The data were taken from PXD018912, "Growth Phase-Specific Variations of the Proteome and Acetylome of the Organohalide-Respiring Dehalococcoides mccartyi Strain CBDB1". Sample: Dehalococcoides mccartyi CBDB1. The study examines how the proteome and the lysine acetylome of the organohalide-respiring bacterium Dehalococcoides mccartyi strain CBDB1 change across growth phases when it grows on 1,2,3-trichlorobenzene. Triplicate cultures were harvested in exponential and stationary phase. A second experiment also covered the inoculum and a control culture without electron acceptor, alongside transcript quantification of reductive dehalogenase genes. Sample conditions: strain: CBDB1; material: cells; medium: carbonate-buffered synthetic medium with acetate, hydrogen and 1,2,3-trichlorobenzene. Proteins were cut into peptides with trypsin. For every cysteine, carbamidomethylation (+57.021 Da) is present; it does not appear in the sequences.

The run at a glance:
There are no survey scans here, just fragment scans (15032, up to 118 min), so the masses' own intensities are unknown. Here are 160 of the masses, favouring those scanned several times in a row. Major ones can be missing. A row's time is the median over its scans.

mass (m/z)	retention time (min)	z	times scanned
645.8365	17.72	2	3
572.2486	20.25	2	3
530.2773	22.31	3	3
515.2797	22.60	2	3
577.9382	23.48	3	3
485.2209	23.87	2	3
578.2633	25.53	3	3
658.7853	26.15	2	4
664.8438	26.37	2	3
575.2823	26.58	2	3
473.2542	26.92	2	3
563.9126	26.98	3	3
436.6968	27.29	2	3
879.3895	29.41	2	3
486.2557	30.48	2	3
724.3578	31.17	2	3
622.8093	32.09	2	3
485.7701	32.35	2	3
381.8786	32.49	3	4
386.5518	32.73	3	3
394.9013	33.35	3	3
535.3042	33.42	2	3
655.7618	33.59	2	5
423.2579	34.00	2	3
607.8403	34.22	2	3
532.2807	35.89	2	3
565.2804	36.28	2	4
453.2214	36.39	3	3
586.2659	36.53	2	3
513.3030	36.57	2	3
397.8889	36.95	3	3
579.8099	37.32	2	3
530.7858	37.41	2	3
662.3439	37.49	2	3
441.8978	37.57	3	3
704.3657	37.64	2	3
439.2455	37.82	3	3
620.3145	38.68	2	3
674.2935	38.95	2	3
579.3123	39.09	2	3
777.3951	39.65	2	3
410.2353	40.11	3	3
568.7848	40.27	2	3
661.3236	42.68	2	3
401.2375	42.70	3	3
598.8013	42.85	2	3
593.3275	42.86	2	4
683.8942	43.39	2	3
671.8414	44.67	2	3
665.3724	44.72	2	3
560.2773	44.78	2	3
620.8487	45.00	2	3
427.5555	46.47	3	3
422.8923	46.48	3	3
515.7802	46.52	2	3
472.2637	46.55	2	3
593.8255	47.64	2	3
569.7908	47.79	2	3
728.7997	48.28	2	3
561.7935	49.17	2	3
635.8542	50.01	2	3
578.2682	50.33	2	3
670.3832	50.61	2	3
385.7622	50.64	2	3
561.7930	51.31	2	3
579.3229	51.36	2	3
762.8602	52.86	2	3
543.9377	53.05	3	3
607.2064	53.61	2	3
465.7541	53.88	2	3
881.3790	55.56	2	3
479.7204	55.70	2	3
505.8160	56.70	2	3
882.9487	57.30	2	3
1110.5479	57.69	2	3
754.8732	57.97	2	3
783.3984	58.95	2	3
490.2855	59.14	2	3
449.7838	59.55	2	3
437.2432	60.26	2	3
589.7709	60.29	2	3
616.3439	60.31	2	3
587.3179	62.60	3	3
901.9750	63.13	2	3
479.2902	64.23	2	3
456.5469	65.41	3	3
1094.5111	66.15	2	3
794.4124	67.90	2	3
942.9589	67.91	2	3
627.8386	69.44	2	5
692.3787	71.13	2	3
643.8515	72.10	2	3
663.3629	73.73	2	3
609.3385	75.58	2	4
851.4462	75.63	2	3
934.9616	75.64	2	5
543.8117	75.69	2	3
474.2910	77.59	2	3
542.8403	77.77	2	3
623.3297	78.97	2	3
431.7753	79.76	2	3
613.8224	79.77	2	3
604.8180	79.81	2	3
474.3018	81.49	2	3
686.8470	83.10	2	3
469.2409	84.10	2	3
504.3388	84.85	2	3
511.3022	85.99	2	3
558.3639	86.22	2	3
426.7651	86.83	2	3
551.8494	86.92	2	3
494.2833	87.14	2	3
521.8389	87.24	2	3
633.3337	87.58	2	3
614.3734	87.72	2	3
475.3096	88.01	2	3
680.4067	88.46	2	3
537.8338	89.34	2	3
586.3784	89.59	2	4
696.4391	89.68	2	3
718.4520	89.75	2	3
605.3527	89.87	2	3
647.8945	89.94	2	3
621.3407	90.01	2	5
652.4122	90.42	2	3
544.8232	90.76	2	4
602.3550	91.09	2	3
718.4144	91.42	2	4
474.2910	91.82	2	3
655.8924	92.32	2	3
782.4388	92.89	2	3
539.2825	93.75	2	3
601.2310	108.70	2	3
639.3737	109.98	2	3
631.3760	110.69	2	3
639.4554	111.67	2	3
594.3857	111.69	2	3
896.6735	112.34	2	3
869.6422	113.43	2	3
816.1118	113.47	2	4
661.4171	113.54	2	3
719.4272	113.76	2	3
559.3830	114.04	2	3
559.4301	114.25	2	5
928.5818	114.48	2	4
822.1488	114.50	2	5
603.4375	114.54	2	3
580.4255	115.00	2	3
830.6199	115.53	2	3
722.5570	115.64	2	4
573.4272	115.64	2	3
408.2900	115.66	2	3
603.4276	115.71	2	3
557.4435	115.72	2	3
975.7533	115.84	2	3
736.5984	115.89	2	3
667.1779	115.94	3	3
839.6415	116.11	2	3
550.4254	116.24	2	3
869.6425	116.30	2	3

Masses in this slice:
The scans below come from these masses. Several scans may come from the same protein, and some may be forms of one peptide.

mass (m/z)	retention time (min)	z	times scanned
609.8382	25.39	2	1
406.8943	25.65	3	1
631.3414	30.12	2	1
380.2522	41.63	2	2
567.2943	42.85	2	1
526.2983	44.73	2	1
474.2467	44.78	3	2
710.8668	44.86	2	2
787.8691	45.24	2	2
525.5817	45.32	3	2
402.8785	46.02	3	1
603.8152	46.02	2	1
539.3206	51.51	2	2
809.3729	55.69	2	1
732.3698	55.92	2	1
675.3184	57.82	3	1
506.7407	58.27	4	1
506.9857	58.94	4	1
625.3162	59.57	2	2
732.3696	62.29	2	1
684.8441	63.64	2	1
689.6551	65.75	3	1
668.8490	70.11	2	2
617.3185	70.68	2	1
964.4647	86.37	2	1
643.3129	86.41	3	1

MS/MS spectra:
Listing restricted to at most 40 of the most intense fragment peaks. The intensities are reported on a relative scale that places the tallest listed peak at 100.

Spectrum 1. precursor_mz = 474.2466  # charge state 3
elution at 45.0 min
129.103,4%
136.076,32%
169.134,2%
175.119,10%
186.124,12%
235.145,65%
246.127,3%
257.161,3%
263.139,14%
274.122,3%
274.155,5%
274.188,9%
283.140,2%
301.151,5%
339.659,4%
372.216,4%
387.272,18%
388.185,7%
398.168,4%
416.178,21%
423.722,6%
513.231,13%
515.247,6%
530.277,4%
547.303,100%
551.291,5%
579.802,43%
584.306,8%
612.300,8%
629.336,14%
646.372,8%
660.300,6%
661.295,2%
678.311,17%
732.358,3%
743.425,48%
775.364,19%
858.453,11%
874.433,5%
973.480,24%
Best match: YVGKDDPVCIVR
ID confidence: confident
From: Fructose-1,6-bisphosphate aldolase/phosphatase (fbp, A0A916NZ79)
Peak identities: 136.076 [immonium Y] | 175.119 [y1] | 186.124 [GK internal] | 235.145 [a2] | 246.127 [CI-28 internal] | 257.161 [y2-17] | 263.139 [b2] | 274.122 [CI internal] | 274.155 [y4(2+)] | 274.188 [y2] | 301.151 [GKD internal] | 339.659 [b6(2+)] | 372.216 [y6(2+)] | 387.272 [y3] | 388.185 [b7(2+)] | 416.178 [GKDD internal] | 530.277 [y4-17] | 547.303 [y4] | 551.291 [y9(2+)] | 579.802 [y10(2+)] | 629.336 [y11(2+)] | 646.372 [y5] | 660.300 [b6-18] | 678.311 [b6] | 743.425 [y6] | 775.364 [b7] | 858.453 [y7] | 874.433 [b8] | 973.480 [y8]

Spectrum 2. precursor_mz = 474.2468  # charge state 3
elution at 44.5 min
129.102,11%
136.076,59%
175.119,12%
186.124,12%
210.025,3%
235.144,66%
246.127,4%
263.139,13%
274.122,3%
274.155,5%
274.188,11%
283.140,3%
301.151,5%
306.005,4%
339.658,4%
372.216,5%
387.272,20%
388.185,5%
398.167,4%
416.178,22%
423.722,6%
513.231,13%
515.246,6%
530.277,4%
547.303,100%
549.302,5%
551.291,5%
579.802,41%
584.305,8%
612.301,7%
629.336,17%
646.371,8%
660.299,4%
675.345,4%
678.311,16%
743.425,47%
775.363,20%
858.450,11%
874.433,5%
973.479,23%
The same precursor as scan 1. Recurring here: that scan's y5, y6, y6(2+), y7, y8, y9(2+), y10(2+) and y11(2+).
Best match: YVGKDDPVCIVR
ID confidence: confident
From: Fructose-1,6-bisphosphate aldolase/phosphatase (fbp, A0A916NZ79)
Peak identities: 136.076 [immonium Y] | 175.119 [y1] | 186.124 [GK internal] | 235.144 [a2] | 246.127 [CI-28 internal] | 263.139 [b2] | 274.122 [CI internal] | 274.155 [y4(2+)] | 274.188 [y2] | 301.151 [GKD internal] | 339.658 [b6(2+)] | 372.216 [y6(2+)] | 387.272 [y3] | 388.185 [b7(2+)] | 416.178 [GKDD internal] | 530.277 [y4-17] | 547.303 [y4] | 551.291 [y9(2+)] | 579.802 [y10(2+)] | 629.336 [y11(2+)] | 646.371 [y5] | 660.299 [b6-18] | 678.311 [b6] | 743.425 [y6] | 775.363 [b7] | 858.450 [y7] | 874.433 [b8] | 973.479 [y8]

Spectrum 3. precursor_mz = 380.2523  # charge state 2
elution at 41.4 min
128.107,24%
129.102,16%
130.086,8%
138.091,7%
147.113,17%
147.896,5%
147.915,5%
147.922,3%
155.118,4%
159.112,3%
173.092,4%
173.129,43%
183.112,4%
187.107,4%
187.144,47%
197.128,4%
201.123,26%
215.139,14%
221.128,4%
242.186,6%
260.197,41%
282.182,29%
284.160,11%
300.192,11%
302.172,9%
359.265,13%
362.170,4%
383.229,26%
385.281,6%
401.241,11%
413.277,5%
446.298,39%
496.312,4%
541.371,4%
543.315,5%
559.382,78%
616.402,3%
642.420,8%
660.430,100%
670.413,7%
Best match: VTLSVIK
ID confidence: confident
From: Fructose-1,6-bisphosphate aldolase/phosphatase (fbp, A0A916NZ79)
Peak identities: 129.102 [y1-18] | 130.086 [y1-17] | 147.113 [y1] | 159.112 [SV-28 internal] | 173.129 [a2] | 183.112 [b2-18] | 187.107 [SV internal] | 201.123 [b2] | 215.139 [y4-17(2+)] | 242.186 [y2-18] | 260.197 [y2] | 282.182 [LSV-18 internal] | 284.160 [TLS-18 internal] | 300.192 [LSV internal] | 302.172 [TLS internal] | 359.265 [y3] | 383.229 [b4-18] | 401.241 [b4] | 413.277 [LSVI internal] | 446.298 [y4] | 541.371 [y5-18] | 559.382 [y5] | 642.420 [y6-18] | 660.430 [y6]

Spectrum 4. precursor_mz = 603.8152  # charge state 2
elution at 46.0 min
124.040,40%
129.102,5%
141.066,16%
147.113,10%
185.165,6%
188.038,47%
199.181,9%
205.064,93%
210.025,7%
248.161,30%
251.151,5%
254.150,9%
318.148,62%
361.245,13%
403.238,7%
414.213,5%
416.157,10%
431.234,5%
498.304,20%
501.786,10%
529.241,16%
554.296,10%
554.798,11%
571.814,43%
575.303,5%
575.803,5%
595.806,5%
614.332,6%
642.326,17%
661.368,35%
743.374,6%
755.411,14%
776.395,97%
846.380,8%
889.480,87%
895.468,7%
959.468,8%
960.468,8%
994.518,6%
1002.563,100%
Best match: GM[+15.9949]LIDYHITK
ID confidence: confident
From: Fructose-1,6-bisphosphate aldolase/phosphatase (fbp, A0A916NZ79)
Peak identities: 129.102 [y1-18] | 141.066 [b2-64] | 147.113 [y1] | 205.064 [b2] | 248.161 [y2] | 251.151 [HI internal] | 254.150 [b3-64] | 318.148 [b3] | 361.245 [y3] | 403.238 [a4] | 414.213 [YHI internal] | 416.157 [DYH internal] | 431.234 [b4] | 498.304 [y4] | 501.786 [y8(2+)] | 529.241 [IDYH internal] | 571.814 [p-64(2+)] | 575.303 [y9(2+)] | 575.803 [y9(2+) M+1] | 661.368 [y5] | 776.395 [y6] | 846.380 [b7] | 889.480 [y7] | 895.468 [b8-64] | 959.468 [b8] | 960.468 [b8 M+1] | 1002.563 [y8]

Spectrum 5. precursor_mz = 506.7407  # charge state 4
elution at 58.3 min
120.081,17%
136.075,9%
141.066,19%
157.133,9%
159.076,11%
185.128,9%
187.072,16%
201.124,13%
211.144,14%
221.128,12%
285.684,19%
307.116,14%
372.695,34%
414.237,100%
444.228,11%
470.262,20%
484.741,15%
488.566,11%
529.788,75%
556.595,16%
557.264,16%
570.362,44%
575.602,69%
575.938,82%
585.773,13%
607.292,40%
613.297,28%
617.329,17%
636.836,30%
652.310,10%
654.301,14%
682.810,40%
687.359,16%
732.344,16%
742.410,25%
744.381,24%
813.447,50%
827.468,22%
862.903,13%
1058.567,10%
Best match: ADIGGFVGHSDSHPQCLAR
ID confidence: confident
From: Fructose-1,6-bisphosphate aldolase/phosphatase (fbp, A0A916NZ79)
Peak identities: 120.081 [immonium F] | 159.076 [a2] | 187.072 [b2] | 372.695 [y6(2+)] | 484.741 [y8(2+)] | 488.566 [y13(3+)] | 556.595 [y15(3+)] | 575.602 [y16(3+)] | 575.938 [y16(3+) M+1] | 585.773 [y10(2+)] | 613.297 [y17(3+)] | 654.301 [y11(2+)] | 682.810 [y12(2+)] | 732.344 [y13(2+)] | 744.381 [y6] | 862.903 [y16(2+)]
Apparently also in the isolation window: MVVNYVAGDPVVQK, charge 3, m/z 506.94; its peaks: 444.228 [b4] | 570.362 [y5] | 607.292 [b5] | 742.410 [y7] | 813.447 [y8]

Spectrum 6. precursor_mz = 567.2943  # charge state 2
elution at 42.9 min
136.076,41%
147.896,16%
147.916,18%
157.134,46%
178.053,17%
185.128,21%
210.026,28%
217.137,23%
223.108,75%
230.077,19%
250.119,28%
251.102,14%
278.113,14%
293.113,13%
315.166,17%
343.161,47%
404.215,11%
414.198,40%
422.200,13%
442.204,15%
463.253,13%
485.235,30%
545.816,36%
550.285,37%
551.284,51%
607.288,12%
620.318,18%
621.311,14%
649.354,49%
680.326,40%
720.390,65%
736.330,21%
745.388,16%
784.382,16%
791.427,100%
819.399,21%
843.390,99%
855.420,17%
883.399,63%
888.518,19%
Best match: [+43.0058]-GEIAAVSSTQK
ID confidence: probable
From: Fructose-1,6-bisphosphate aldolase/phosphatase (fbp, A0A916NZ79)
Peak identities: 230.077 [b2] | 315.166 [a3] | 343.161 [b3] | 414.198 [b4] | 463.253 [y4] | 485.235 [b5] | 550.285 [y5] | 649.354 [y6] | 720.390 [y7] | 791.427 [y8]

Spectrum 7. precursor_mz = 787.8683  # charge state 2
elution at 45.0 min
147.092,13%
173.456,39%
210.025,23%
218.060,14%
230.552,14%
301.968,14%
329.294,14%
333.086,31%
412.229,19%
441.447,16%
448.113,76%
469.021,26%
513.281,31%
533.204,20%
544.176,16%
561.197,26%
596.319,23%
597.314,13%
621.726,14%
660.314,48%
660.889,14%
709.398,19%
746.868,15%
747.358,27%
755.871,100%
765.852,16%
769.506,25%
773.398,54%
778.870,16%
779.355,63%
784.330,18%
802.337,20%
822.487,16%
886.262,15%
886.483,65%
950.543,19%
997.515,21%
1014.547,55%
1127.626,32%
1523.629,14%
Best match: CGDDLQLIM[+15.9949]THQK
ID confidence: confident
From: Fructose-1,6-bisphosphate aldolase/phosphatase (fbp, A0A916NZ79)
Peak identities: 218.060 [b2] | 333.086 [b3] | 412.229 [y3] | 448.113 [b4] | 513.281 [y4] | 533.204 [a5] | 561.197 [b5] | 596.319 [y5-64] | 660.314 [y5] | 709.398 [y6-64] | 755.871 [p-64(2+)] | 773.398 [y6] | 778.870 [p-18(2+)] | 779.355 [p-17(2+)] | 784.330 [b7-18] | 802.337 [b7] | 822.487 [y7-64] | 886.483 [y7] | 950.543 [y8-64] | 997.515 [y8-17] | 1014.547 [y8] | 1127.626 [y9]

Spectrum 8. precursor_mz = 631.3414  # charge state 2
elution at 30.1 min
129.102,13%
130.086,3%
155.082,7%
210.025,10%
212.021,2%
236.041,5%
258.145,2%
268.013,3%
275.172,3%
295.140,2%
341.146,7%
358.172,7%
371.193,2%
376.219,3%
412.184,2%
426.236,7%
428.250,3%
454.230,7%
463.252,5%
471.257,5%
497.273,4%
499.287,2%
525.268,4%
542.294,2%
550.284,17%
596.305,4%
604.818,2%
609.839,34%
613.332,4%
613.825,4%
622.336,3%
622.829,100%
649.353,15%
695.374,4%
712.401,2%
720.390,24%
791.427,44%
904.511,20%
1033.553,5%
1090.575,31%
Relative to scan 6, this peptide measures about 128.09 Da heavier. The peaks in common include scan 6's y4, y5, y6, y7 and y8. Moved by the same mass: scan 6's b2 to 358.172 (b3 here), b3 to 471.257 (b4 here), b4 to 542.294 (b5 here), b5 to 613.332 (b6 here).
Best match: [+43.0058]-KGEIAAVSSTQK
ID confidence: probable
From: Fructose-1,6-bisphosphate aldolase/phosphatase (fbp, A0A916NZ79)
Peak identities: 129.102 [y1-18] | 130.086 [y1-17] | 258.145 [y2-17] | 275.172 [y2] | 341.146 [b3-17] | 358.172 [b3] | 371.193 [GEIA internal] | 376.219 [y3] | 454.230 [b4-17] | 463.252 [y4] | 471.257 [b4] | 525.268 [b5-17] | 542.294 [b5] | 550.284 [y5] | 596.305 [b6-17] | 613.332 [b6] | 622.336 [p-18(2+)] | 622.829 [p-17(2+)] | 649.353 [y6] | 695.374 [b7-17] | 712.401 [b7] | 720.390 [y7] | 791.427 [y8] | 904.511 [y9] | 1033.553 [y10] | 1090.575 [y11]

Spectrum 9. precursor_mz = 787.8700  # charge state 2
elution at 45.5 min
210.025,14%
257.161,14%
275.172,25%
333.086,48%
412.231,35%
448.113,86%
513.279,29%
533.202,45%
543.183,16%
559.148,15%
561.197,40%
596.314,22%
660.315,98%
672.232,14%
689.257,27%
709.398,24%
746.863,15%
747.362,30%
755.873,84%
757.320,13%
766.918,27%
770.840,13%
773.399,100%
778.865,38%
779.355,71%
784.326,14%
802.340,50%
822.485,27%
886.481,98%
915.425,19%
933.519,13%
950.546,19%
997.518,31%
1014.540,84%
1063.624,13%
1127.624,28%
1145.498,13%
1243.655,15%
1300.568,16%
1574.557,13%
The same precursor as scan 7. Recurring here: that scan's b7, y3, y4, y5, y6, y7, y8 and y9.
Best match: CGDDLQLIM[+15.9949]THQK
ID confidence: confident
From: Fructose-1,6-bisphosphate aldolase/phosphatase (fbp, A0A916NZ79)
Peak identities: 257.161 [y2-18] | 275.172 [y2] | 333.086 [b3] | 412.231 [y3] | 448.113 [b4] | 513.279 [y4] | 533.202 [a5] | 543.183 [b5-18] | 561.197 [b5] | 596.314 [y5-64] | 660.315 [y5] | 672.232 [b6-17] | 689.257 [b6] | 709.398 [y6-64] | 755.873 [p-64(2+)] | 773.399 [y6] | 778.865 [p-18(2+)] | 779.355 [p-17(2+)] | 784.326 [b7-18] | 802.340 [b7] | 822.485 [y7-64] | 886.481 [y7] | 915.425 [b8] | 950.546 [y8-64] | 997.518 [y8-17] | 1014.540 [y8] | 1063.624 [y9-64] | 1127.624 [y9] | 1145.498 [b10-18] | 1300.568 [b11]

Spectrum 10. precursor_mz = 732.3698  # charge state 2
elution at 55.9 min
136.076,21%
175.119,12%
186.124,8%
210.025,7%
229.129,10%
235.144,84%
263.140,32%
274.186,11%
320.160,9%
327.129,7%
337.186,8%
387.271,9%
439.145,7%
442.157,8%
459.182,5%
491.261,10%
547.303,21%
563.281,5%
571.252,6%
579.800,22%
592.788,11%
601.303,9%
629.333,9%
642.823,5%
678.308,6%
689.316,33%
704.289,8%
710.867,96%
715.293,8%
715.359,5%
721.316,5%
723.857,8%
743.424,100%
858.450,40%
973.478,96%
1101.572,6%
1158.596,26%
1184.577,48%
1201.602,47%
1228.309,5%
Against scan 2, this peptide measures about 43.01 Da heavier. Recurring here: scan 2's y2, y3, y4, y6, y7, y8, y10(2+) and y11(2+). Moved by the same mass: that scan's b6 to 721.316.
Best match: [+43.0058]-YVGKDDPVCIVR
ID confidence: possible
Lower-ranked matches: YVGK[+43.0058]DDPVCIVR - unlikely
The site of the modification is ambiguous.
From: Fructose-1,6-bisphosphate aldolase/phosphatase (fbp, A0A916NZ79)
Peak identities for the first candidate: 136.076 [immonium Y] | 175.119 [y1] | 186.124 [GK internal] | 274.186 [y2] | 387.271 [y3] | 491.261 [b4] | 547.303 [y4] | 579.800 [y10(2+)] | 629.333 [y11(2+)] | 704.289 [b6-17] | 721.316 [b6] | 723.857 [p-17(2+)] | 743.424 [y6] | 858.450 [y7] | 973.478 [y8] | 1101.572 [y9] | 1158.596 [y10]

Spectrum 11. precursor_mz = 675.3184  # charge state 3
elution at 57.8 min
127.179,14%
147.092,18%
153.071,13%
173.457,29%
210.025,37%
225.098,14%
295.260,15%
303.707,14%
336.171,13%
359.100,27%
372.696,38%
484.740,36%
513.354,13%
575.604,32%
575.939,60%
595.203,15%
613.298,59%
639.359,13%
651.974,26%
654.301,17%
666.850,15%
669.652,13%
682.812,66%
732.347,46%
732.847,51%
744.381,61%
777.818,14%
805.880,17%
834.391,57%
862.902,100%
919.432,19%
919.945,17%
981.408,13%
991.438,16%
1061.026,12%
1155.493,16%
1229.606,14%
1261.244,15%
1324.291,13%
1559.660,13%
The same neutral mass as scan 5, at another charge and at about the same time. The peaks in common include scan 5's y6(2+), y8(2+), y11(2+), y12(2+), y13(2+), y16(2+), y16(3+) and y17(3+).
Best match: ADIGGFVGHSDSHPQCLAR
ID confidence: confident
From: Fructose-1,6-bisphosphate aldolase/phosphatase (fbp, A0A916NZ79)
Peak identities: 225.098 [HS internal] | 372.696 [y6(2+)] | 484.740 [y8(2+)] | 575.604 [y16(3+)] | 575.939 [y16(3+) M+1] | 613.298 [y17(3+)] | 654.301 [y11(2+)] | 682.812 [y12(2+)] | 732.347 [y13(2+)] | 732.847 [y13(2+) M+1] | 744.381 [y6] | 805.880 [y14(2+)] | 834.391 [y15(2+)] | 862.902 [y16(2+)]

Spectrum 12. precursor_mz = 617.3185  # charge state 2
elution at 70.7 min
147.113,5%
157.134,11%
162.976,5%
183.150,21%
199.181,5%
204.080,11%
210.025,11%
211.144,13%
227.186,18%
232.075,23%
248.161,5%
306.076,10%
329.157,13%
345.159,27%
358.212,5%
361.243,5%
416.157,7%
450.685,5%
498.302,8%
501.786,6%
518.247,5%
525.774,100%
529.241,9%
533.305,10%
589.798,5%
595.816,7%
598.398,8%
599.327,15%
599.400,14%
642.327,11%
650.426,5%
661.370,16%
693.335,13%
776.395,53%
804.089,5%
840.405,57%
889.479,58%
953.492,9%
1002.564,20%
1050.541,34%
Against scan 4, the neutral mass is about 27.01 Da heavier. The peaks in common include scan 4's y2, y3, y4, y5, y6, y7, y8 and y8(2+). Moved by the same mass: that scan's b2 to 232.075, b3 to 345.159.
Best match: [+43.0058]-GMLIDYHITK
ID confidence: probable
From: Fructose-1,6-bisphosphate aldolase/phosphatase (fbp, A0A916NZ79)
Peak identities: 147.113 [y1] | 204.080 [a2] | 232.075 [b2] | 248.161 [y2] | 345.159 [b3] | 361.243 [y3] | 416.157 [DYH internal] | 498.302 [y4] | 501.786 [y8(2+)] | 529.241 [IDYH internal] | 661.370 [y5] | 776.395 [y6] | 889.479 [y7] | 1002.564 [y8]

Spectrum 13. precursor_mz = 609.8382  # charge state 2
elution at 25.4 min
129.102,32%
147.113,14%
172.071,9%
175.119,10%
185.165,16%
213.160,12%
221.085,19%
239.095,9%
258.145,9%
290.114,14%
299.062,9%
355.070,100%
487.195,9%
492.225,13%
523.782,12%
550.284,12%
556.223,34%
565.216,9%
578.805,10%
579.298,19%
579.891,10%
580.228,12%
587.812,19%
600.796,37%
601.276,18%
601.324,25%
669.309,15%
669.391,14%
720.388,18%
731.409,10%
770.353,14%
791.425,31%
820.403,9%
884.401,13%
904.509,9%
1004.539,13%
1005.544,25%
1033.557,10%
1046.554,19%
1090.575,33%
Relative to scan 8, the neutral mass is about 43.01 Da lighter. Recurring here: that scan's y5, y7, y8, y9, y10 and y11. Moved by the same mass: that scan's b7 to 669.391.
Best match: KGEIAAVSSTQK
ID confidence: confident
From: Fructose-1,6-bisphosphate aldolase/phosphatase (fbp, A0A916NZ79)
Peak identities: 129.102 [y1-18] | 147.113 [y1] | 258.145 [y2-17] | 550.284 [y5] | 601.324 [p-17(2+)] | 669.391 [b7] | 720.388 [y7] | 791.425 [y8] | 904.509 [y9] | 1033.557 [y10] | 1090.575 [y11]

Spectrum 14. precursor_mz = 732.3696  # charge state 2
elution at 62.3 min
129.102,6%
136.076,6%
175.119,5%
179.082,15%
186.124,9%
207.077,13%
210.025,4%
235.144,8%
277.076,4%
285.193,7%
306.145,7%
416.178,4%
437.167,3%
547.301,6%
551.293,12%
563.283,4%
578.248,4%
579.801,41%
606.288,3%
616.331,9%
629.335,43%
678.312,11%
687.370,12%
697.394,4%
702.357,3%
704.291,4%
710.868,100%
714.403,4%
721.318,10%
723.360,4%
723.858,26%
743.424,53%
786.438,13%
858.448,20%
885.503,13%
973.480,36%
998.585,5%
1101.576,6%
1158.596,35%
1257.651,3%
Against scan 2, this peptide measures about 43.01 Da heavier. Shared peaks include that scan's y1, y4, y6, y7, y8, y9(2+), y10(2+) and y11(2+). Moved by the same mass: that scan's b2 to 306.145, b6 to 721.318.
Best match: [+43.0058]-YVGKDDPVCIVR
ID confidence: likely
From: Fructose-1,6-bisphosphate aldolase/phosphatase (fbp, A0A916NZ79), if the peptide is right
Peak identities: 136.076 [immonium Y] | 175.119 [y1] | 179.082 [a1] | 186.124 [GK internal] | 207.077 [b1] | 285.193 [VGK internal] | 306.145 [b2] | 416.178 [GKDD internal] | 547.301 [y4] | 551.293 [y9(2+)] | 579.801 [y10(2+)] | 606.288 [b5] | 629.335 [y11(2+)] | 704.291 [b6-17] | 721.318 [b6] | 723.360 [p-18(2+)] | 723.858 [p-17(2+)] | 743.424 [y6] | 858.448 [y7] | 973.480 [y8] | 1101.576 [y9] | 1158.596 [y10] | 1257.651 [y11]

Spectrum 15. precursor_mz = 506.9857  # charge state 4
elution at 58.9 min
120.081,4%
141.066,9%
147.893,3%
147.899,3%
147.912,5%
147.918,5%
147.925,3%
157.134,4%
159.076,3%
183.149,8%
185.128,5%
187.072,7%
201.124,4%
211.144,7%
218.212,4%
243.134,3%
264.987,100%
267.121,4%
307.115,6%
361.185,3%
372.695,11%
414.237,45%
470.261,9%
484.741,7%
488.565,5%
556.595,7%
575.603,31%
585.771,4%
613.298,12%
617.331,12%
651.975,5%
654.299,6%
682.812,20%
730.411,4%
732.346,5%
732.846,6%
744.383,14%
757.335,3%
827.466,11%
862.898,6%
Best match: ADIGGFVGHSDSHPQCLAR isolated at M+1
ID confidence: probable
From: Fructose-1,6-bisphosphate aldolase/phosphatase (fbp, A0A916NZ79)
Peak identities: 120.081 [immonium F] | 159.076 [a2] | 187.072 [b2] | 361.185 [GGFV internal] | 372.695 [y6(2+)] | 484.741 [y8(2+)] | 488.565 [y13(3+)] | 556.595 [y15(3+)] | 575.603 [y16(3+)] | 585.771 [y10(2+)] | 613.298 [y17(3+)] | 654.299 [y11(2+)] | 682.812 [y12(2+)] | 732.346 [y13(2+)] | 732.846 [y13(2+) M+1] | 744.383 [y6] | 862.898 [y16(2+)]

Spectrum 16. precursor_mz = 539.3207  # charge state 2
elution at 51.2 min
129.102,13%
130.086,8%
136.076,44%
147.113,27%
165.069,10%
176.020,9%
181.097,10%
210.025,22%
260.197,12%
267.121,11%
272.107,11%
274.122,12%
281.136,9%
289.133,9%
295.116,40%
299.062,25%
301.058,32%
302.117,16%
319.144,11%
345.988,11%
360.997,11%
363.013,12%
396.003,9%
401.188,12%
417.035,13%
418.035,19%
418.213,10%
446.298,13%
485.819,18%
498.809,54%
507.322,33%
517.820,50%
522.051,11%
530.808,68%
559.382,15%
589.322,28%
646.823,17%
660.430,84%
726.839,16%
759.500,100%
Relative to scan 3, this peptide measures about 318.14 Da heavier. The peaks in common include that scan's y1, y2, y4, y5 and y6.
Best match: M[+15.9949]K[+43.0058]VTLSVIK
ID confidence: possible
Lower-ranked matches: [+43.0058]-M[+15.9949]KVTLSVIK - unlikely
The site of the modification is ambiguous.
From: Fructose-1,6-bisphosphate aldolase/phosphatase (fbp, A0A916NZ79)
Peak identities for the first candidate: 129.102 [y1-18] | 130.086 [y1-17] | 147.113 [y1] | 260.197 [y2] | 302.117 [b2-17] | 319.144 [b2] | 401.188 [b3-17] | 418.213 [b3] | 446.298 [y4] | 507.322 [p-64(2+)] | 530.808 [p-17(2+)] | 559.382 [y5] | 660.430 [y6] | 759.500 [y7]

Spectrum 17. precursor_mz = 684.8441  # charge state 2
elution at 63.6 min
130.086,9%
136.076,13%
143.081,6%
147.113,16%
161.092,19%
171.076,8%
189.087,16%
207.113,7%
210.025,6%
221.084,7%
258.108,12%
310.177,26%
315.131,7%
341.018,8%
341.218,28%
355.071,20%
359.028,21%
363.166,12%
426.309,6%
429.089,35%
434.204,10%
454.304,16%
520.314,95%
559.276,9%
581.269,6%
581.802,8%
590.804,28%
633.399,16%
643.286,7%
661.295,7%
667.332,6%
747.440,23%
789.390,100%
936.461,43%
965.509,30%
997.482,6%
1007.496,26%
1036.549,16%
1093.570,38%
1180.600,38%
Best match: TSSGAW[+31.9898]NLPLYK
ID confidence: probable
From: Fructose-1,6-bisphosphate aldolase/phosphatase (fbp, A0A916NZ79)
Peak identities: 130.086 [y1-17] | 136.076 [immonium Y] | 147.113 [y1] | 161.092 [a2] | 171.076 [b2-18] | 189.087 [b2] | 258.108 [b3-18] | 310.177 [y2] | 315.131 [b4-18] | 520.314 [y4] | 581.802 [y10-18(2+)] | 590.804 [y10(2+)] | 633.399 [y5] | 747.440 [y6] | 965.509 [y7] | 1036.549 [y8] | 1093.570 [y9] | 1180.600 [y10]

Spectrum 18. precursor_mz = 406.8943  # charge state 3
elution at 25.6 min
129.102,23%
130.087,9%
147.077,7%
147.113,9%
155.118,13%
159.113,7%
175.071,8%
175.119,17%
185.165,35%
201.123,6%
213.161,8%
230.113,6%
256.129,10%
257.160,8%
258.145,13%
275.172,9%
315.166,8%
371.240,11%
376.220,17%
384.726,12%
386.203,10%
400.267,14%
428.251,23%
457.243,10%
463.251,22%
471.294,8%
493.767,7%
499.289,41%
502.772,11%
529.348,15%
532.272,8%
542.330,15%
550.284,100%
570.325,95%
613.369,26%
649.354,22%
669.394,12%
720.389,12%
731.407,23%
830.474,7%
Same neutral mass as scan 13, in a different charge state and at about the same time. The peaks in common include scan 13's b7, y1, y5 and y7.
Best match: KGEIAAVSSTQK
ID confidence: confident
From: Fructose-1,6-bisphosphate aldolase/phosphatase (fbp, A0A916NZ79)
Peak identities: 129.102 [y1-18] | 130.087 [y1-17] | 147.077 [SS-28 internal] | 147.113 [y1] | 175.071 [SS internal] | 230.113 [TQ internal] | 257.160 [y2-18] | 258.145 [y2-17] | 275.172 [y2] | 315.166 [b3] | 376.220 [y3] | 428.251 [b4] | 463.251 [y4] | 471.294 [a5] | 499.289 [b5] | 532.272 [y5-18] | 542.330 [a6] | 550.284 [y5] | 570.325 [b6] | 649.354 [y6] | 669.394 [b7] | 720.389 [y7]

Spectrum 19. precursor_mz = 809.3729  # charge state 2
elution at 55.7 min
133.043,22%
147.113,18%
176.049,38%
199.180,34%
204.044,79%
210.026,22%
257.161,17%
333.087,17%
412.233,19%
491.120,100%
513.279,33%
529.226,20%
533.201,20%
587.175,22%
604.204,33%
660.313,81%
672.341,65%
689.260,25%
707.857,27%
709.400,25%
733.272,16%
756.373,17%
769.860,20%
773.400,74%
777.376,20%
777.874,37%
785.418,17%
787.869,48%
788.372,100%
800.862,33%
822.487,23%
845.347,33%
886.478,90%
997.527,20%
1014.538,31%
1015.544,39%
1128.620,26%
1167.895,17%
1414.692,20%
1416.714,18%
Relative to scan 9, this peptide measures about 43.01 Da heavier. Recurring here: that scan's y3, y4, y5, y6, y7 and y8. Moved by the same mass: that scan's b4 to 491.120, b5 to 604.204, b7 to 845.347.
Best match: [+43.0058]-CGDDLQLIM[+15.9949]THQK
ID confidence: probable
From: Fructose-1,6-bisphosphate aldolase/phosphatase (fbp, A0A916NZ79)
Peak identities: 133.043 [immonium C(cam)] | 147.113 [y1] | 176.049 [a1] | 204.044 [b1] | 257.161 [y2-18] | 412.233 [y3] | 491.120 [b4] | 513.279 [y4] | 604.204 [b5] | 660.313 [y5] | 707.857 [y12(2+)] | 709.400 [y6-64] | 756.373 [y6-17] | 773.400 [y6] | 777.376 [p-64(2+)] | 777.874 [p-64(2+) M+1] | 800.862 [p-17(2+)] | 822.487 [y7-64] | 845.347 [b7] | 886.478 [y7] | 997.527 [y8-17] | 1014.538 [y8] | 1015.544 [y8 M+1] | 1414.692 [y12]

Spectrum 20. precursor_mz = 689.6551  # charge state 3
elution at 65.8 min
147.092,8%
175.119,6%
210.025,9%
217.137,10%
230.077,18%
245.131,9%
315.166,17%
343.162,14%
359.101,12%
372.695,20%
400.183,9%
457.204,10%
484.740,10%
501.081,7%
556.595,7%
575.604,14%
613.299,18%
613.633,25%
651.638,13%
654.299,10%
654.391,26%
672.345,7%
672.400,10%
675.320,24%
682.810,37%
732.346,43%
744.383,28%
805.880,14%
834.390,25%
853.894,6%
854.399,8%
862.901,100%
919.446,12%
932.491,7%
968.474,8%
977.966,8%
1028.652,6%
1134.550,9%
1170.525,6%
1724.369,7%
Against scan 5, this peptide measures about 43.01 Da heavier. Recurring here: scan 5's y6(2+), y8(2+), y11(2+), y12(2+), y13(2+), y16(2+), y16(3+) and y17(3+). Shifted by that mass: scan 5's b2 to 230.077.
Best match: [+43.0058]-ADIGGFVGHSDSHPQCLAR
ID confidence: probable
From: Fructose-1,6-bisphosphate aldolase/phosphatase (fbp, A0A916NZ79)
Peak identities: 175.119 [y1] | 230.077 [b2] | 315.166 [a3] | 343.162 [b3] | 372.695 [y6(2+)] | 400.183 [b4] | 457.204 [b5] | 484.740 [y8(2+)] | 575.604 [y16(3+)] | 613.299 [y17(3+)] | 613.633 [y17(3+) M+1] | 651.638 [y18(3+)] | 654.299 [y11(2+)] | 682.810 [y12(2+)] | 732.346 [y13(2+)] | 744.383 [y6] | 805.880 [y14(2+)] | 834.390 [y15(2+)] | 853.894 [y16-18(2+)] | 854.399 [y16-18(2+) M+1] | 862.901 [y16(2+)] | 919.446 [y17(2+)] | 968.474 [y8] | 1170.525 [y10]

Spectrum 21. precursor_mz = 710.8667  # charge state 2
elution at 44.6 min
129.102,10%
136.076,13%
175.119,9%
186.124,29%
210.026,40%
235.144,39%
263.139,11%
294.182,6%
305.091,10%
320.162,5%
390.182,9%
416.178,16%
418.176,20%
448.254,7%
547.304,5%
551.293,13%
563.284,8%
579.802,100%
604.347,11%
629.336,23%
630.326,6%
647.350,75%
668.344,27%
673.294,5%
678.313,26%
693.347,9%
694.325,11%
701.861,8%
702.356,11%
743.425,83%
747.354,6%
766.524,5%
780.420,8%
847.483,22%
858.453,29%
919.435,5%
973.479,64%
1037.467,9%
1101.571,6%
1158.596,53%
The same neutral mass as scan 2, in a different charge state and at about the same time. Recurring here: that scan's y1, y4, y6, y7, y8, y9(2+), y10(2+) and y11(2+).
Best match: YVGKDDPVCIVR
ID confidence: confident
From: Fructose-1,6-bisphosphate aldolase/phosphatase (fbp, A0A916NZ79)
Peak identities: 136.076 [immonium Y] | 175.119 [y1] | 186.124 [GK internal] | 235.144 [a2] | 263.139 [b2] | 320.162 [b3] | 416.178 [GKDD internal] | 448.254 [b4] | 547.304 [y4] | 551.293 [y9(2+)] | 563.284 [b5] | 579.802 [y10(2+)] | 629.336 [y11(2+)] | 678.313 [b6] | 701.861 [p-18(2+)] | 702.356 [p-17(2+)] | 743.425 [y6] | 858.453 [y7] | 973.479 [y8] | 1101.571 [y9] | 1158.596 [y10]

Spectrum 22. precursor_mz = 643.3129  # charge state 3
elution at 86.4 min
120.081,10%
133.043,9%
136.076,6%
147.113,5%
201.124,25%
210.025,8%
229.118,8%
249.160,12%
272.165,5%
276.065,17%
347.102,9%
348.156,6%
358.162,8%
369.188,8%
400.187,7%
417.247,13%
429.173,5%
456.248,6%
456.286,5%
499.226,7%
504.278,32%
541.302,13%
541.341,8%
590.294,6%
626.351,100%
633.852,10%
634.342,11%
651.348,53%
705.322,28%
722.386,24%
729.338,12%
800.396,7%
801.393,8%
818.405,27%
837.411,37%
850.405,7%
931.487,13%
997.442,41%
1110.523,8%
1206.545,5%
Best match: LYGAGQDLLCDAFSGNVK
ID confidence: confident
From: Fructose-1,6-bisphosphate aldolase/phosphatase (fbp, A0A916NZ79)
Peak identities: 120.081 [immonium F] | 133.043 [immonium C(cam)] | 136.076 [immonium Y] | 147.113 [y1] | 201.124 [DL-28 internal] | 229.118 [DL internal] | 249.160 [a2] | 276.065 [CD internal] | 347.102 [CDA internal] | 417.247 [y4] | 499.226 [y9(2+)] | 504.278 [y5] | 590.294 [b6] | 651.348 [y6] | 705.322 [b7] | 722.386 [y7] | 800.396 [b8-18] | 801.393 [b8-18 M+1] | 818.405 [b8] | 837.411 [y8] | 931.487 [b9] | 997.442 [y9] | 1110.523 [y10] | 1206.545 [b11]

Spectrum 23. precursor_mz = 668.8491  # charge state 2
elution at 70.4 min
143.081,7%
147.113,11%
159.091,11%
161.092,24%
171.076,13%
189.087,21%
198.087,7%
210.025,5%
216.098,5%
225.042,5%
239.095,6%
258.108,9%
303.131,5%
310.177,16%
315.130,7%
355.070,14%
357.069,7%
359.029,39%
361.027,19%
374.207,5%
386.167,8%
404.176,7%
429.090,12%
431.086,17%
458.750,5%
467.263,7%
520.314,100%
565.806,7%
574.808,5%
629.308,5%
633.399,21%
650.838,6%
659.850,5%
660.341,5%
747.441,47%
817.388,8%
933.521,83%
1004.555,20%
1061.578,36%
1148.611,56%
Relative to scan 17, the neutral mass is about 31.99 Da lighter. Recurring here: that scan's b2, y1, y2, y4, y5 and y6. Shifted by that mass, divided by the ion's charge: that scan's y7 to 933.521, y8 to 1004.555, y9 to 1061.578, y10 to 1148.611, y10(2+) to 574.808.
Best match: TSSGAWNLPLYK
ID confidence: confident
From: Fructose-1,6-bisphosphate aldolase/phosphatase (fbp, A0A916NZ79)
Peak identities: 147.113 [y1] | 159.091 [immonium W] | 161.092 [a2] | 171.076 [b2-18] | 189.087 [b2] | 198.087 [SGA-18 internal] | 216.098 [SGA internal] | 258.108 [b3-18] | 303.131 [SSGA internal] | 310.177 [y2] | 315.130 [b4-18] | 374.207 [PLY internal] | 386.167 [b5-18] | 404.176 [b5] | 458.750 [y7-17(2+)] | 467.263 [y7(2+)] | 520.314 [y4] | 565.806 [y10-18(2+)] | 574.808 [y10(2+)] | 633.399 [y5] | 659.850 [p-18(2+)] | 660.341 [p-17(2+)] | 747.441 [y6] | 817.388 [b8] | 933.521 [y7] | 1004.555 [y8] | 1061.578 [y9] | 1148.611 [y10]

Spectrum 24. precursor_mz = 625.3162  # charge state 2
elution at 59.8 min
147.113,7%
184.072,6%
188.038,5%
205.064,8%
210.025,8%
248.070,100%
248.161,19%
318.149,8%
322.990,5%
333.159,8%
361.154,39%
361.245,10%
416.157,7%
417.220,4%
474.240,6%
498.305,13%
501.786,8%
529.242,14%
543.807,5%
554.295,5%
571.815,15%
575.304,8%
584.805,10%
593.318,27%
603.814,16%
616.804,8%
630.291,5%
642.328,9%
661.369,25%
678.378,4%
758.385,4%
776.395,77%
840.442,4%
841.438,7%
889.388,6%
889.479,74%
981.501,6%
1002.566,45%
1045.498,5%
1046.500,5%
Compared with scan 12, this peptide measures about 16.00 Da heavier. Recurring here: that scan's y2, y3, y4, y5, y6, y7, y8 and y8(2+). Moved by the same mass: scan 12's b2 to 248.070, b3 to 361.154.
Best match: [+43.0058]-GM[+15.9949]LIDYHITK
ID confidence: probable
From: Fructose-1,6-bisphosphate aldolase/phosphatase (fbp, A0A916NZ79)
Peak identities: 147.113 [y1] | 184.072 [b2-64] | 248.070 [b2] | 248.161 [y2] | 333.159 [a3] | 361.154 [b3] | 361.245 [y3] | 416.157 [DYH internal] | 474.240 [b4] | 498.305 [y4] | 501.786 [y8(2+)] | 529.242 [IDYH internal] | 575.304 [y9(2+)] | 593.318 [p-64(2+)] | 616.804 [p-17(2+)] | 661.369 [y5] | 758.385 [y6-18] | 776.395 [y6] | 889.388 [b7] | 889.479 [y7] | 1002.566 [y8]

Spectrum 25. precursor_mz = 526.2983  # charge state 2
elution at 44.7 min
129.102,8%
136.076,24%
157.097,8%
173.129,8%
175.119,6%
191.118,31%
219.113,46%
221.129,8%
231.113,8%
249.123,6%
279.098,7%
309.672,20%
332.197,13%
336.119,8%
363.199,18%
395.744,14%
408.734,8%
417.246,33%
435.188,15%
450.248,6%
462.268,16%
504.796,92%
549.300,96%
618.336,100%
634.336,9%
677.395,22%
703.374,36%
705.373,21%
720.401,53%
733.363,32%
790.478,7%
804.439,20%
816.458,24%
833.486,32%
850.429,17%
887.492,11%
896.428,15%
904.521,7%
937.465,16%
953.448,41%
Best match: FAIK[+43.0058]SVSTR
ID confidence: probable
From: Fructose-1,6-bisphosphate aldolase/phosphatase (fbp, A0A916NZ79)
Peak identities: 175.119 [y1] | 191.118 [a2] | 219.113 [b2] | 332.197 [b3] | 363.199 [y3] | 408.734 [y7-17(2+)] | 417.246 [y7(2+)] | 462.268 [y4] | 549.300 [y5] | 703.374 [y6-17] | 720.401 [y6] | 816.458 [y7-17] | 833.486 [y7] | 887.492 [y8-17] | 904.521 [y8]

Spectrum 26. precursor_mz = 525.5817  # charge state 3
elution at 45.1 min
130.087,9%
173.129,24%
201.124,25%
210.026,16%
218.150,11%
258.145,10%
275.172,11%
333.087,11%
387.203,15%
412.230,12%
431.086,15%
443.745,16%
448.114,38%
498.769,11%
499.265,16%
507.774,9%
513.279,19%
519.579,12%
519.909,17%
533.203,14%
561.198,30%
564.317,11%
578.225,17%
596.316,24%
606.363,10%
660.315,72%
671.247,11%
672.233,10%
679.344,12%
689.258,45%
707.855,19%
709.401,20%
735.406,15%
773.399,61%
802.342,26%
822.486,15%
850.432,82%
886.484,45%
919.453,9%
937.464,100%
The same neutral mass as scan 7, at another charge and at about the same time. The peaks in common include scan 7's b4, b5, b7, y3, y4, y5, y6 and y7.
Best match: CGDDLQLIM[+15.9949]THQK
ID confidence: confident
From: Fructose-1,6-bisphosphate aldolase/phosphatase (fbp, A0A916NZ79)
Peak identities: 130.087 [y1-17] | 258.145 [y2-17] | 275.172 [y2] | 333.087 [b3] | 387.203 [y6(2+)] | 412.230 [y3] | 443.745 [y7(2+)] | 448.114 [b4] | 498.769 [y8-18(2+)] | 499.265 [y8-17(2+)] | 507.774 [y8(2+)] | 513.279 [y4] | 519.579 [p-18(3+)] | 519.909 [p-17(3+)] | 533.203 [a5] | 561.198 [b5] | 564.317 [y9(2+)] | 596.316 [y5-64] | 660.315 [y5] | 671.247 [b6-18] | 672.233 [b6-17] | 679.344 [y11(2+)] | 689.258 [b6] | 707.855 [y12(2+)] | 709.401 [y6-64] | 773.399 [y6] | 802.342 [b7] | 822.486 [y7-64] | 886.484 [y7]
Apparently also in the isolation window: LSDEQFLAK, charge 2, m/z 525.78; its peaks: 201.124 [b2] | 218.150 [y2] | 606.363 [y5] | 735.406 [y6] | 850.432 [y7] | 937.464 [y8]

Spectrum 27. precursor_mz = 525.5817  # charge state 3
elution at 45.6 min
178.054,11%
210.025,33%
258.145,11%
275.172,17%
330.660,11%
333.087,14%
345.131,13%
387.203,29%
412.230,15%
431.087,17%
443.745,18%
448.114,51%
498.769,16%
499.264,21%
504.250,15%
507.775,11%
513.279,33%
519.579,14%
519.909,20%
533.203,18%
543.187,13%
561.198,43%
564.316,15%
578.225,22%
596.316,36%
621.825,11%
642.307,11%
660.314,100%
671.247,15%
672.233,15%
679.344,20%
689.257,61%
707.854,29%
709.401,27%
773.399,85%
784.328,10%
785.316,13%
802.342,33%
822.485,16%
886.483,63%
Same precursor as scan 26. Recurring here: that scan's y6, y6(2+), y7, y7(2+), y8(2+), y9(2+), y11(2+) and y12(2+).
Best match: CGDDLQLIM[+15.9949]THQK
ID confidence: confident
From: Fructose-1,6-bisphosphate aldolase/phosphatase (fbp, A0A916NZ79)
Peak identities: 258.145 [y2-17] | 275.172 [y2] | 330.660 [y5(2+)] | 333.087 [b3] | 387.203 [y6(2+)] | 412.230 [y3] | 443.745 [y7(2+)] | 448.114 [b4] | 498.769 [y8-18(2+)] | 499.264 [y8-17(2+)] | 504.250 [p-64(3+)] | 507.775 [y8(2+)] | 513.279 [y4] | 519.579 [p-18(3+)] | 519.909 [p-17(3+)] | 533.203 [a5] | 543.187 [b5-18] | 561.198 [b5] | 564.316 [y9(2+)] | 596.316 [y5-64] | 621.825 [y10(2+)] | 642.307 [y5-18] | 660.314 [y5] | 671.247 [b6-18] | 672.233 [b6-17] | 679.344 [y11(2+)] | 689.257 [b6] | 707.854 [y12(2+)] | 709.401 [y6-64] | 773.399 [y6] | 784.328 [b7-18] | 785.316 [b7-17] | 802.342 [b7] | 822.485 [y7-64] | 886.483 [y7]

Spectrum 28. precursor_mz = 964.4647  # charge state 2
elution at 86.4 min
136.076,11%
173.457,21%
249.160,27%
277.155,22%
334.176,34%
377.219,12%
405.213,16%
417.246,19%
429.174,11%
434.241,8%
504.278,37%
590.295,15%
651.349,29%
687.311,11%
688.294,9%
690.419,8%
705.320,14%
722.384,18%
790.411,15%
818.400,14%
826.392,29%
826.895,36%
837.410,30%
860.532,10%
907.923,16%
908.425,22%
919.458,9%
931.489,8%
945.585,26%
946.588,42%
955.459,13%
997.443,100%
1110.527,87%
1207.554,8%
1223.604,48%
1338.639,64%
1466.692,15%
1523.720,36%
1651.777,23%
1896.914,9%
Same neutral mass as scan 22, at another charge and at about the same time. The peaks in common include that scan's b9, y4, y5, y6, y7, y8, y9 and y10.
Best match: LYGAGQDLLCDAFSGNVK
ID confidence: confident
From: Fructose-1,6-bisphosphate aldolase/phosphatase (fbp, A0A916NZ79)
Peak identities: 136.076 [immonium Y] | 249.160 [a2] | 277.155 [b2] | 334.176 [b3] | 377.219 [a4] | 405.213 [b4] | 417.246 [y4] | 504.278 [y5] | 590.295 [b6] | 651.349 [y6] | 687.311 [b7-18] | 688.294 [b7-17] | 705.320 [b7] | 722.384 [y7] | 790.411 [a8] | 818.400 [b8] | 826.392 [y16(2+)] | 826.895 [y16(2+) M+1] | 837.410 [y8] | 907.923 [y17(2+)] | 908.425 [y17(2+) M+1] | 931.489 [b9] | 955.459 [p-18(2+)] | 997.443 [y9] | 1110.527 [y10] | 1223.604 [y11] | 1338.639 [y12] | 1466.692 [y13] | 1523.720 [y14] | 1651.777 [y16]

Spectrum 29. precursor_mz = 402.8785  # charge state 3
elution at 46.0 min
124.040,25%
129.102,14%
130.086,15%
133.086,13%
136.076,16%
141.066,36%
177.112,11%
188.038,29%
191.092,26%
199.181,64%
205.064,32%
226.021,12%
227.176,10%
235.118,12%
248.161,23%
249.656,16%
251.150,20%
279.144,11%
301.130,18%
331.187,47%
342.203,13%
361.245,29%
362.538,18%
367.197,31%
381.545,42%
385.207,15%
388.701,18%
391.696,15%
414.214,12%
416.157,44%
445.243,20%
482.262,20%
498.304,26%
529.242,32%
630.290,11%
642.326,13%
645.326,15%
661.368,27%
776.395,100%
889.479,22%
Same neutral mass as scan 4, in a different charge state and at about the same time. Shared peaks include that scan's b2, y2, y3, y4, y5, y6 and y7.
Best match: GM[+15.9949]LIDYHITK
ID confidence: confident
From: Fructose-1,6-bisphosphate aldolase/phosphatase (fbp, A0A916NZ79)
Peak identities: 129.102 [y1-18] | 130.086 [y1-17] | 136.076 [immonium Y] | 141.066 [b2-64] | 199.181 [LI-28 internal] | 205.064 [b2] | 227.176 [LI internal] | 248.161 [y2] | 249.656 [y4(2+)] | 251.150 [HI internal] | 301.130 [YH internal] | 331.187 [y5(2+)] | 342.203 [LID internal] | 361.245 [y3] | 381.545 [p-64(3+)] | 388.701 [y6(2+)] | 414.214 [YHI internal] | 416.157 [DYH internal] | 445.243 [y7(2+)] | 482.262 [b5-64] | 498.304 [y4] | 529.242 [IDYH internal] | 645.326 [b6-64] | 661.368 [y5] | 776.395 [y6] | 889.479 [y7]

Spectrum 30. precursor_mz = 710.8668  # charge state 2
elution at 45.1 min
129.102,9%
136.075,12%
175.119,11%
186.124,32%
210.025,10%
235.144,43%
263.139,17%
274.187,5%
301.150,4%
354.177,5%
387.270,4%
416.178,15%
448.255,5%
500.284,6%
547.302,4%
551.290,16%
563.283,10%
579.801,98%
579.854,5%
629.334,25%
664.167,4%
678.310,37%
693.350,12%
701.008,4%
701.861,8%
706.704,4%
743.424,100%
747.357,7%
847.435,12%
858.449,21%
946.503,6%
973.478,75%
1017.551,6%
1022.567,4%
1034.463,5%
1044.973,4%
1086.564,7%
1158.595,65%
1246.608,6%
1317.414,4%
Same precursor as scan 21. Shared peaks include scan 21's y4, y6, y7, y8, y9(2+), y10, y10(2+) and y11(2+).
Best match: YVGKDDPVCIVR
ID confidence: confident
From: Fructose-1,6-bisphosphate aldolase/phosphatase (fbp, A0A916NZ79)
Peak identities: 136.075 [immonium Y] | 175.119 [y1] | 186.124 [GK internal] | 235.144 [a2] | 263.139 [b2] | 274.187 [y2] | 301.150 [GKD internal] | 387.270 [y3] | 416.178 [GKDD internal] | 448.255 [b4] | 547.302 [y4] | 551.290 [y9(2+)] | 563.283 [b5] | 579.801 [y10(2+)] | 629.334 [y11(2+)] | 678.310 [b6] | 701.861 [p-18(2+)] | 743.424 [y6] | 858.449 [y7] | 973.478 [y8] | 1034.463 [b9] | 1158.595 [y10] | 1246.608 [b11]

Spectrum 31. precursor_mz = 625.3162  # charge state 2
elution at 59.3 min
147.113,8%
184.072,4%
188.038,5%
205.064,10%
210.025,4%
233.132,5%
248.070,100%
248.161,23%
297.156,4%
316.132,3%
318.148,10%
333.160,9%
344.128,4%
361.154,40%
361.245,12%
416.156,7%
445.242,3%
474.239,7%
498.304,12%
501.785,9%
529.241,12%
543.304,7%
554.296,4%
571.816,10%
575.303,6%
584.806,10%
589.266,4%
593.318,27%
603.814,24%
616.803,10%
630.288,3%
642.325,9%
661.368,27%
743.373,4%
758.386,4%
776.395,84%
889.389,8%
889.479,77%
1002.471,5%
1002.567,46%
The same precursor as scan 24. The peaks in common include that scan's y3, y4, y5, y6, y7, y8, y8(2+) and y9(2+).
Best match: [+43.0058]-GM[+15.9949]LIDYHITK
ID confidence: probable
From: Fructose-1,6-bisphosphate aldolase/phosphatase (fbp, A0A916NZ79)
Peak identities: 147.113 [y1] | 184.072 [b2-64] | 248.070 [b2] | 248.161 [y2] | 297.156 [b3-64] | 333.160 [a3] | 361.154 [b3] | 361.245 [y3] | 416.156 [DYH internal] | 445.242 [y7(2+)] | 474.239 [b4] | 498.304 [y4] | 501.785 [y8(2+)] | 529.241 [IDYH internal] | 543.304 [y9-64(2+)] | 575.303 [y9(2+)] | 589.266 [b5] | 593.318 [p-64(2+)] | 616.803 [p-17(2+)] | 661.368 [y5] | 758.386 [y6-18] | 776.395 [y6] | 889.389 [b7] | 889.479 [y7] | 1002.471 [b8] | 1002.567 [y8]

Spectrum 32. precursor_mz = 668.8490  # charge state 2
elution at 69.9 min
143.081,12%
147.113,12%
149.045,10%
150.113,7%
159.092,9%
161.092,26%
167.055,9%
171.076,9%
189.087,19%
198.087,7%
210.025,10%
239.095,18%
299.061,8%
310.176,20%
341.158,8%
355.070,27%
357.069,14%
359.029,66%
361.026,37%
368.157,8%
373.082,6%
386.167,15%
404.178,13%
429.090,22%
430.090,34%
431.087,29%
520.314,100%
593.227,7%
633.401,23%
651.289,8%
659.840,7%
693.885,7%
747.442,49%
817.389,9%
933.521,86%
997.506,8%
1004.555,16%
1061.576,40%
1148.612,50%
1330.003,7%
The same precursor as scan 23. Shared peaks include scan 23's y2, y4, y5, y6, y7, y8, y9 and y10.
Best match: TSSGAWNLPLYK
ID confidence: confident
From: Fructose-1,6-bisphosphate aldolase/phosphatase (fbp, A0A916NZ79)
Peak identities: 147.113 [y1] | 159.092 [immonium W] | 161.092 [a2] | 171.076 [b2-18] | 189.087 [b2] | 310.176 [y2] | 386.167 [b5-18] | 404.178 [b5] | 520.314 [y4] | 633.401 [y5] | 659.840 [p-18(2+)] | 747.442 [y6] | 817.389 [b8] | 933.521 [y7] | 1004.555 [y8] | 1061.576 [y9] | 1148.612 [y10]

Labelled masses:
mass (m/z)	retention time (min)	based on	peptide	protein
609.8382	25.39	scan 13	KGEIAAVSSTQK	fbp
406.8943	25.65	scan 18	KGEIAAVSSTQK	fbp
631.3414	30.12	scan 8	[+43.0058]-KGEIAAVSSTQK	fbp
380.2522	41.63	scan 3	VTLSVIK	fbp
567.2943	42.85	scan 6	[+43.0058]-GEIAAVSSTQK	fbp
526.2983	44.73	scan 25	FAIK[+43.0058]SVSTR	fbp
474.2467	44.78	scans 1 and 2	YVGKDDPVCIVR	fbp
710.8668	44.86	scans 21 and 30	YVGKDDPVCIVR	fbp
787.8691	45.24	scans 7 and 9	CGDDLQLIM[+15.9949]THQK	fbp
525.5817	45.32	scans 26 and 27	CGDDLQLIM[+15.9949]THQK	fbp
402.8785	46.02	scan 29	GM[+15.9949]LIDYHITK	fbp
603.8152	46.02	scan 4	GM[+15.9949]LIDYHITK	fbp
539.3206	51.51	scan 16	M[+15.9949]K[+43.0058]VTLSVIK (site uncertain)	fbp
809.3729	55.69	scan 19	[+43.0058]-CGDDLQLIM[+15.9949]THQK	fbp
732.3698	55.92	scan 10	[+43.0058]-YVGKDDPVCIVR (site uncertain)	fbp
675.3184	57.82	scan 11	ADIGGFVGHSDSHPQCLAR	fbp
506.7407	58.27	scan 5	ADIGGFVGHSDSHPQCLAR	fbp
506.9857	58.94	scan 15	ADIGGFVGHSDSHPQCLAR isolated at M+1	fbp
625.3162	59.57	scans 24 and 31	[+43.0058]-GM[+15.9949]LIDYHITK	fbp
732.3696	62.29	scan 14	[+43.0058]-YVGKDDPVCIVR (uncertain)	fbp, if the peptide is right
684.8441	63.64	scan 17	TSSGAW[+31.9898]NLPLYK	fbp
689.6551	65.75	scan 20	[+43.0058]-ADIGGFVGHSDSHPQCLAR	fbp
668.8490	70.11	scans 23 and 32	TSSGAWNLPLYK	fbp
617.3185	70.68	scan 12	[+43.0058]-GMLIDYHITK	fbp
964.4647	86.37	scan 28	LYGAGQDLLCDAFSGNVK	fbp
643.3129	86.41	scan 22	LYGAGQDLLCDAFSGNVK	fbp

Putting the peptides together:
- Scans 1, 2, 3, 4, 5, 6, 7, 8, 9, 10, 11, 12, 13, 15, 16, 17, 18, 19, 20, 21, 22, 23, 24, 25, 26, 27, 28, 29, 30, 31 and 32: 11 peptides of Fructose-1,6-bisphosphate aldolase/phosphatase (fbp, A0A916NZ79). These scans cover residues 1-28, 40-62, 89-106, 133-144, 199-219 and 227-238 of its 365 residues. Scan 14 may belong here too.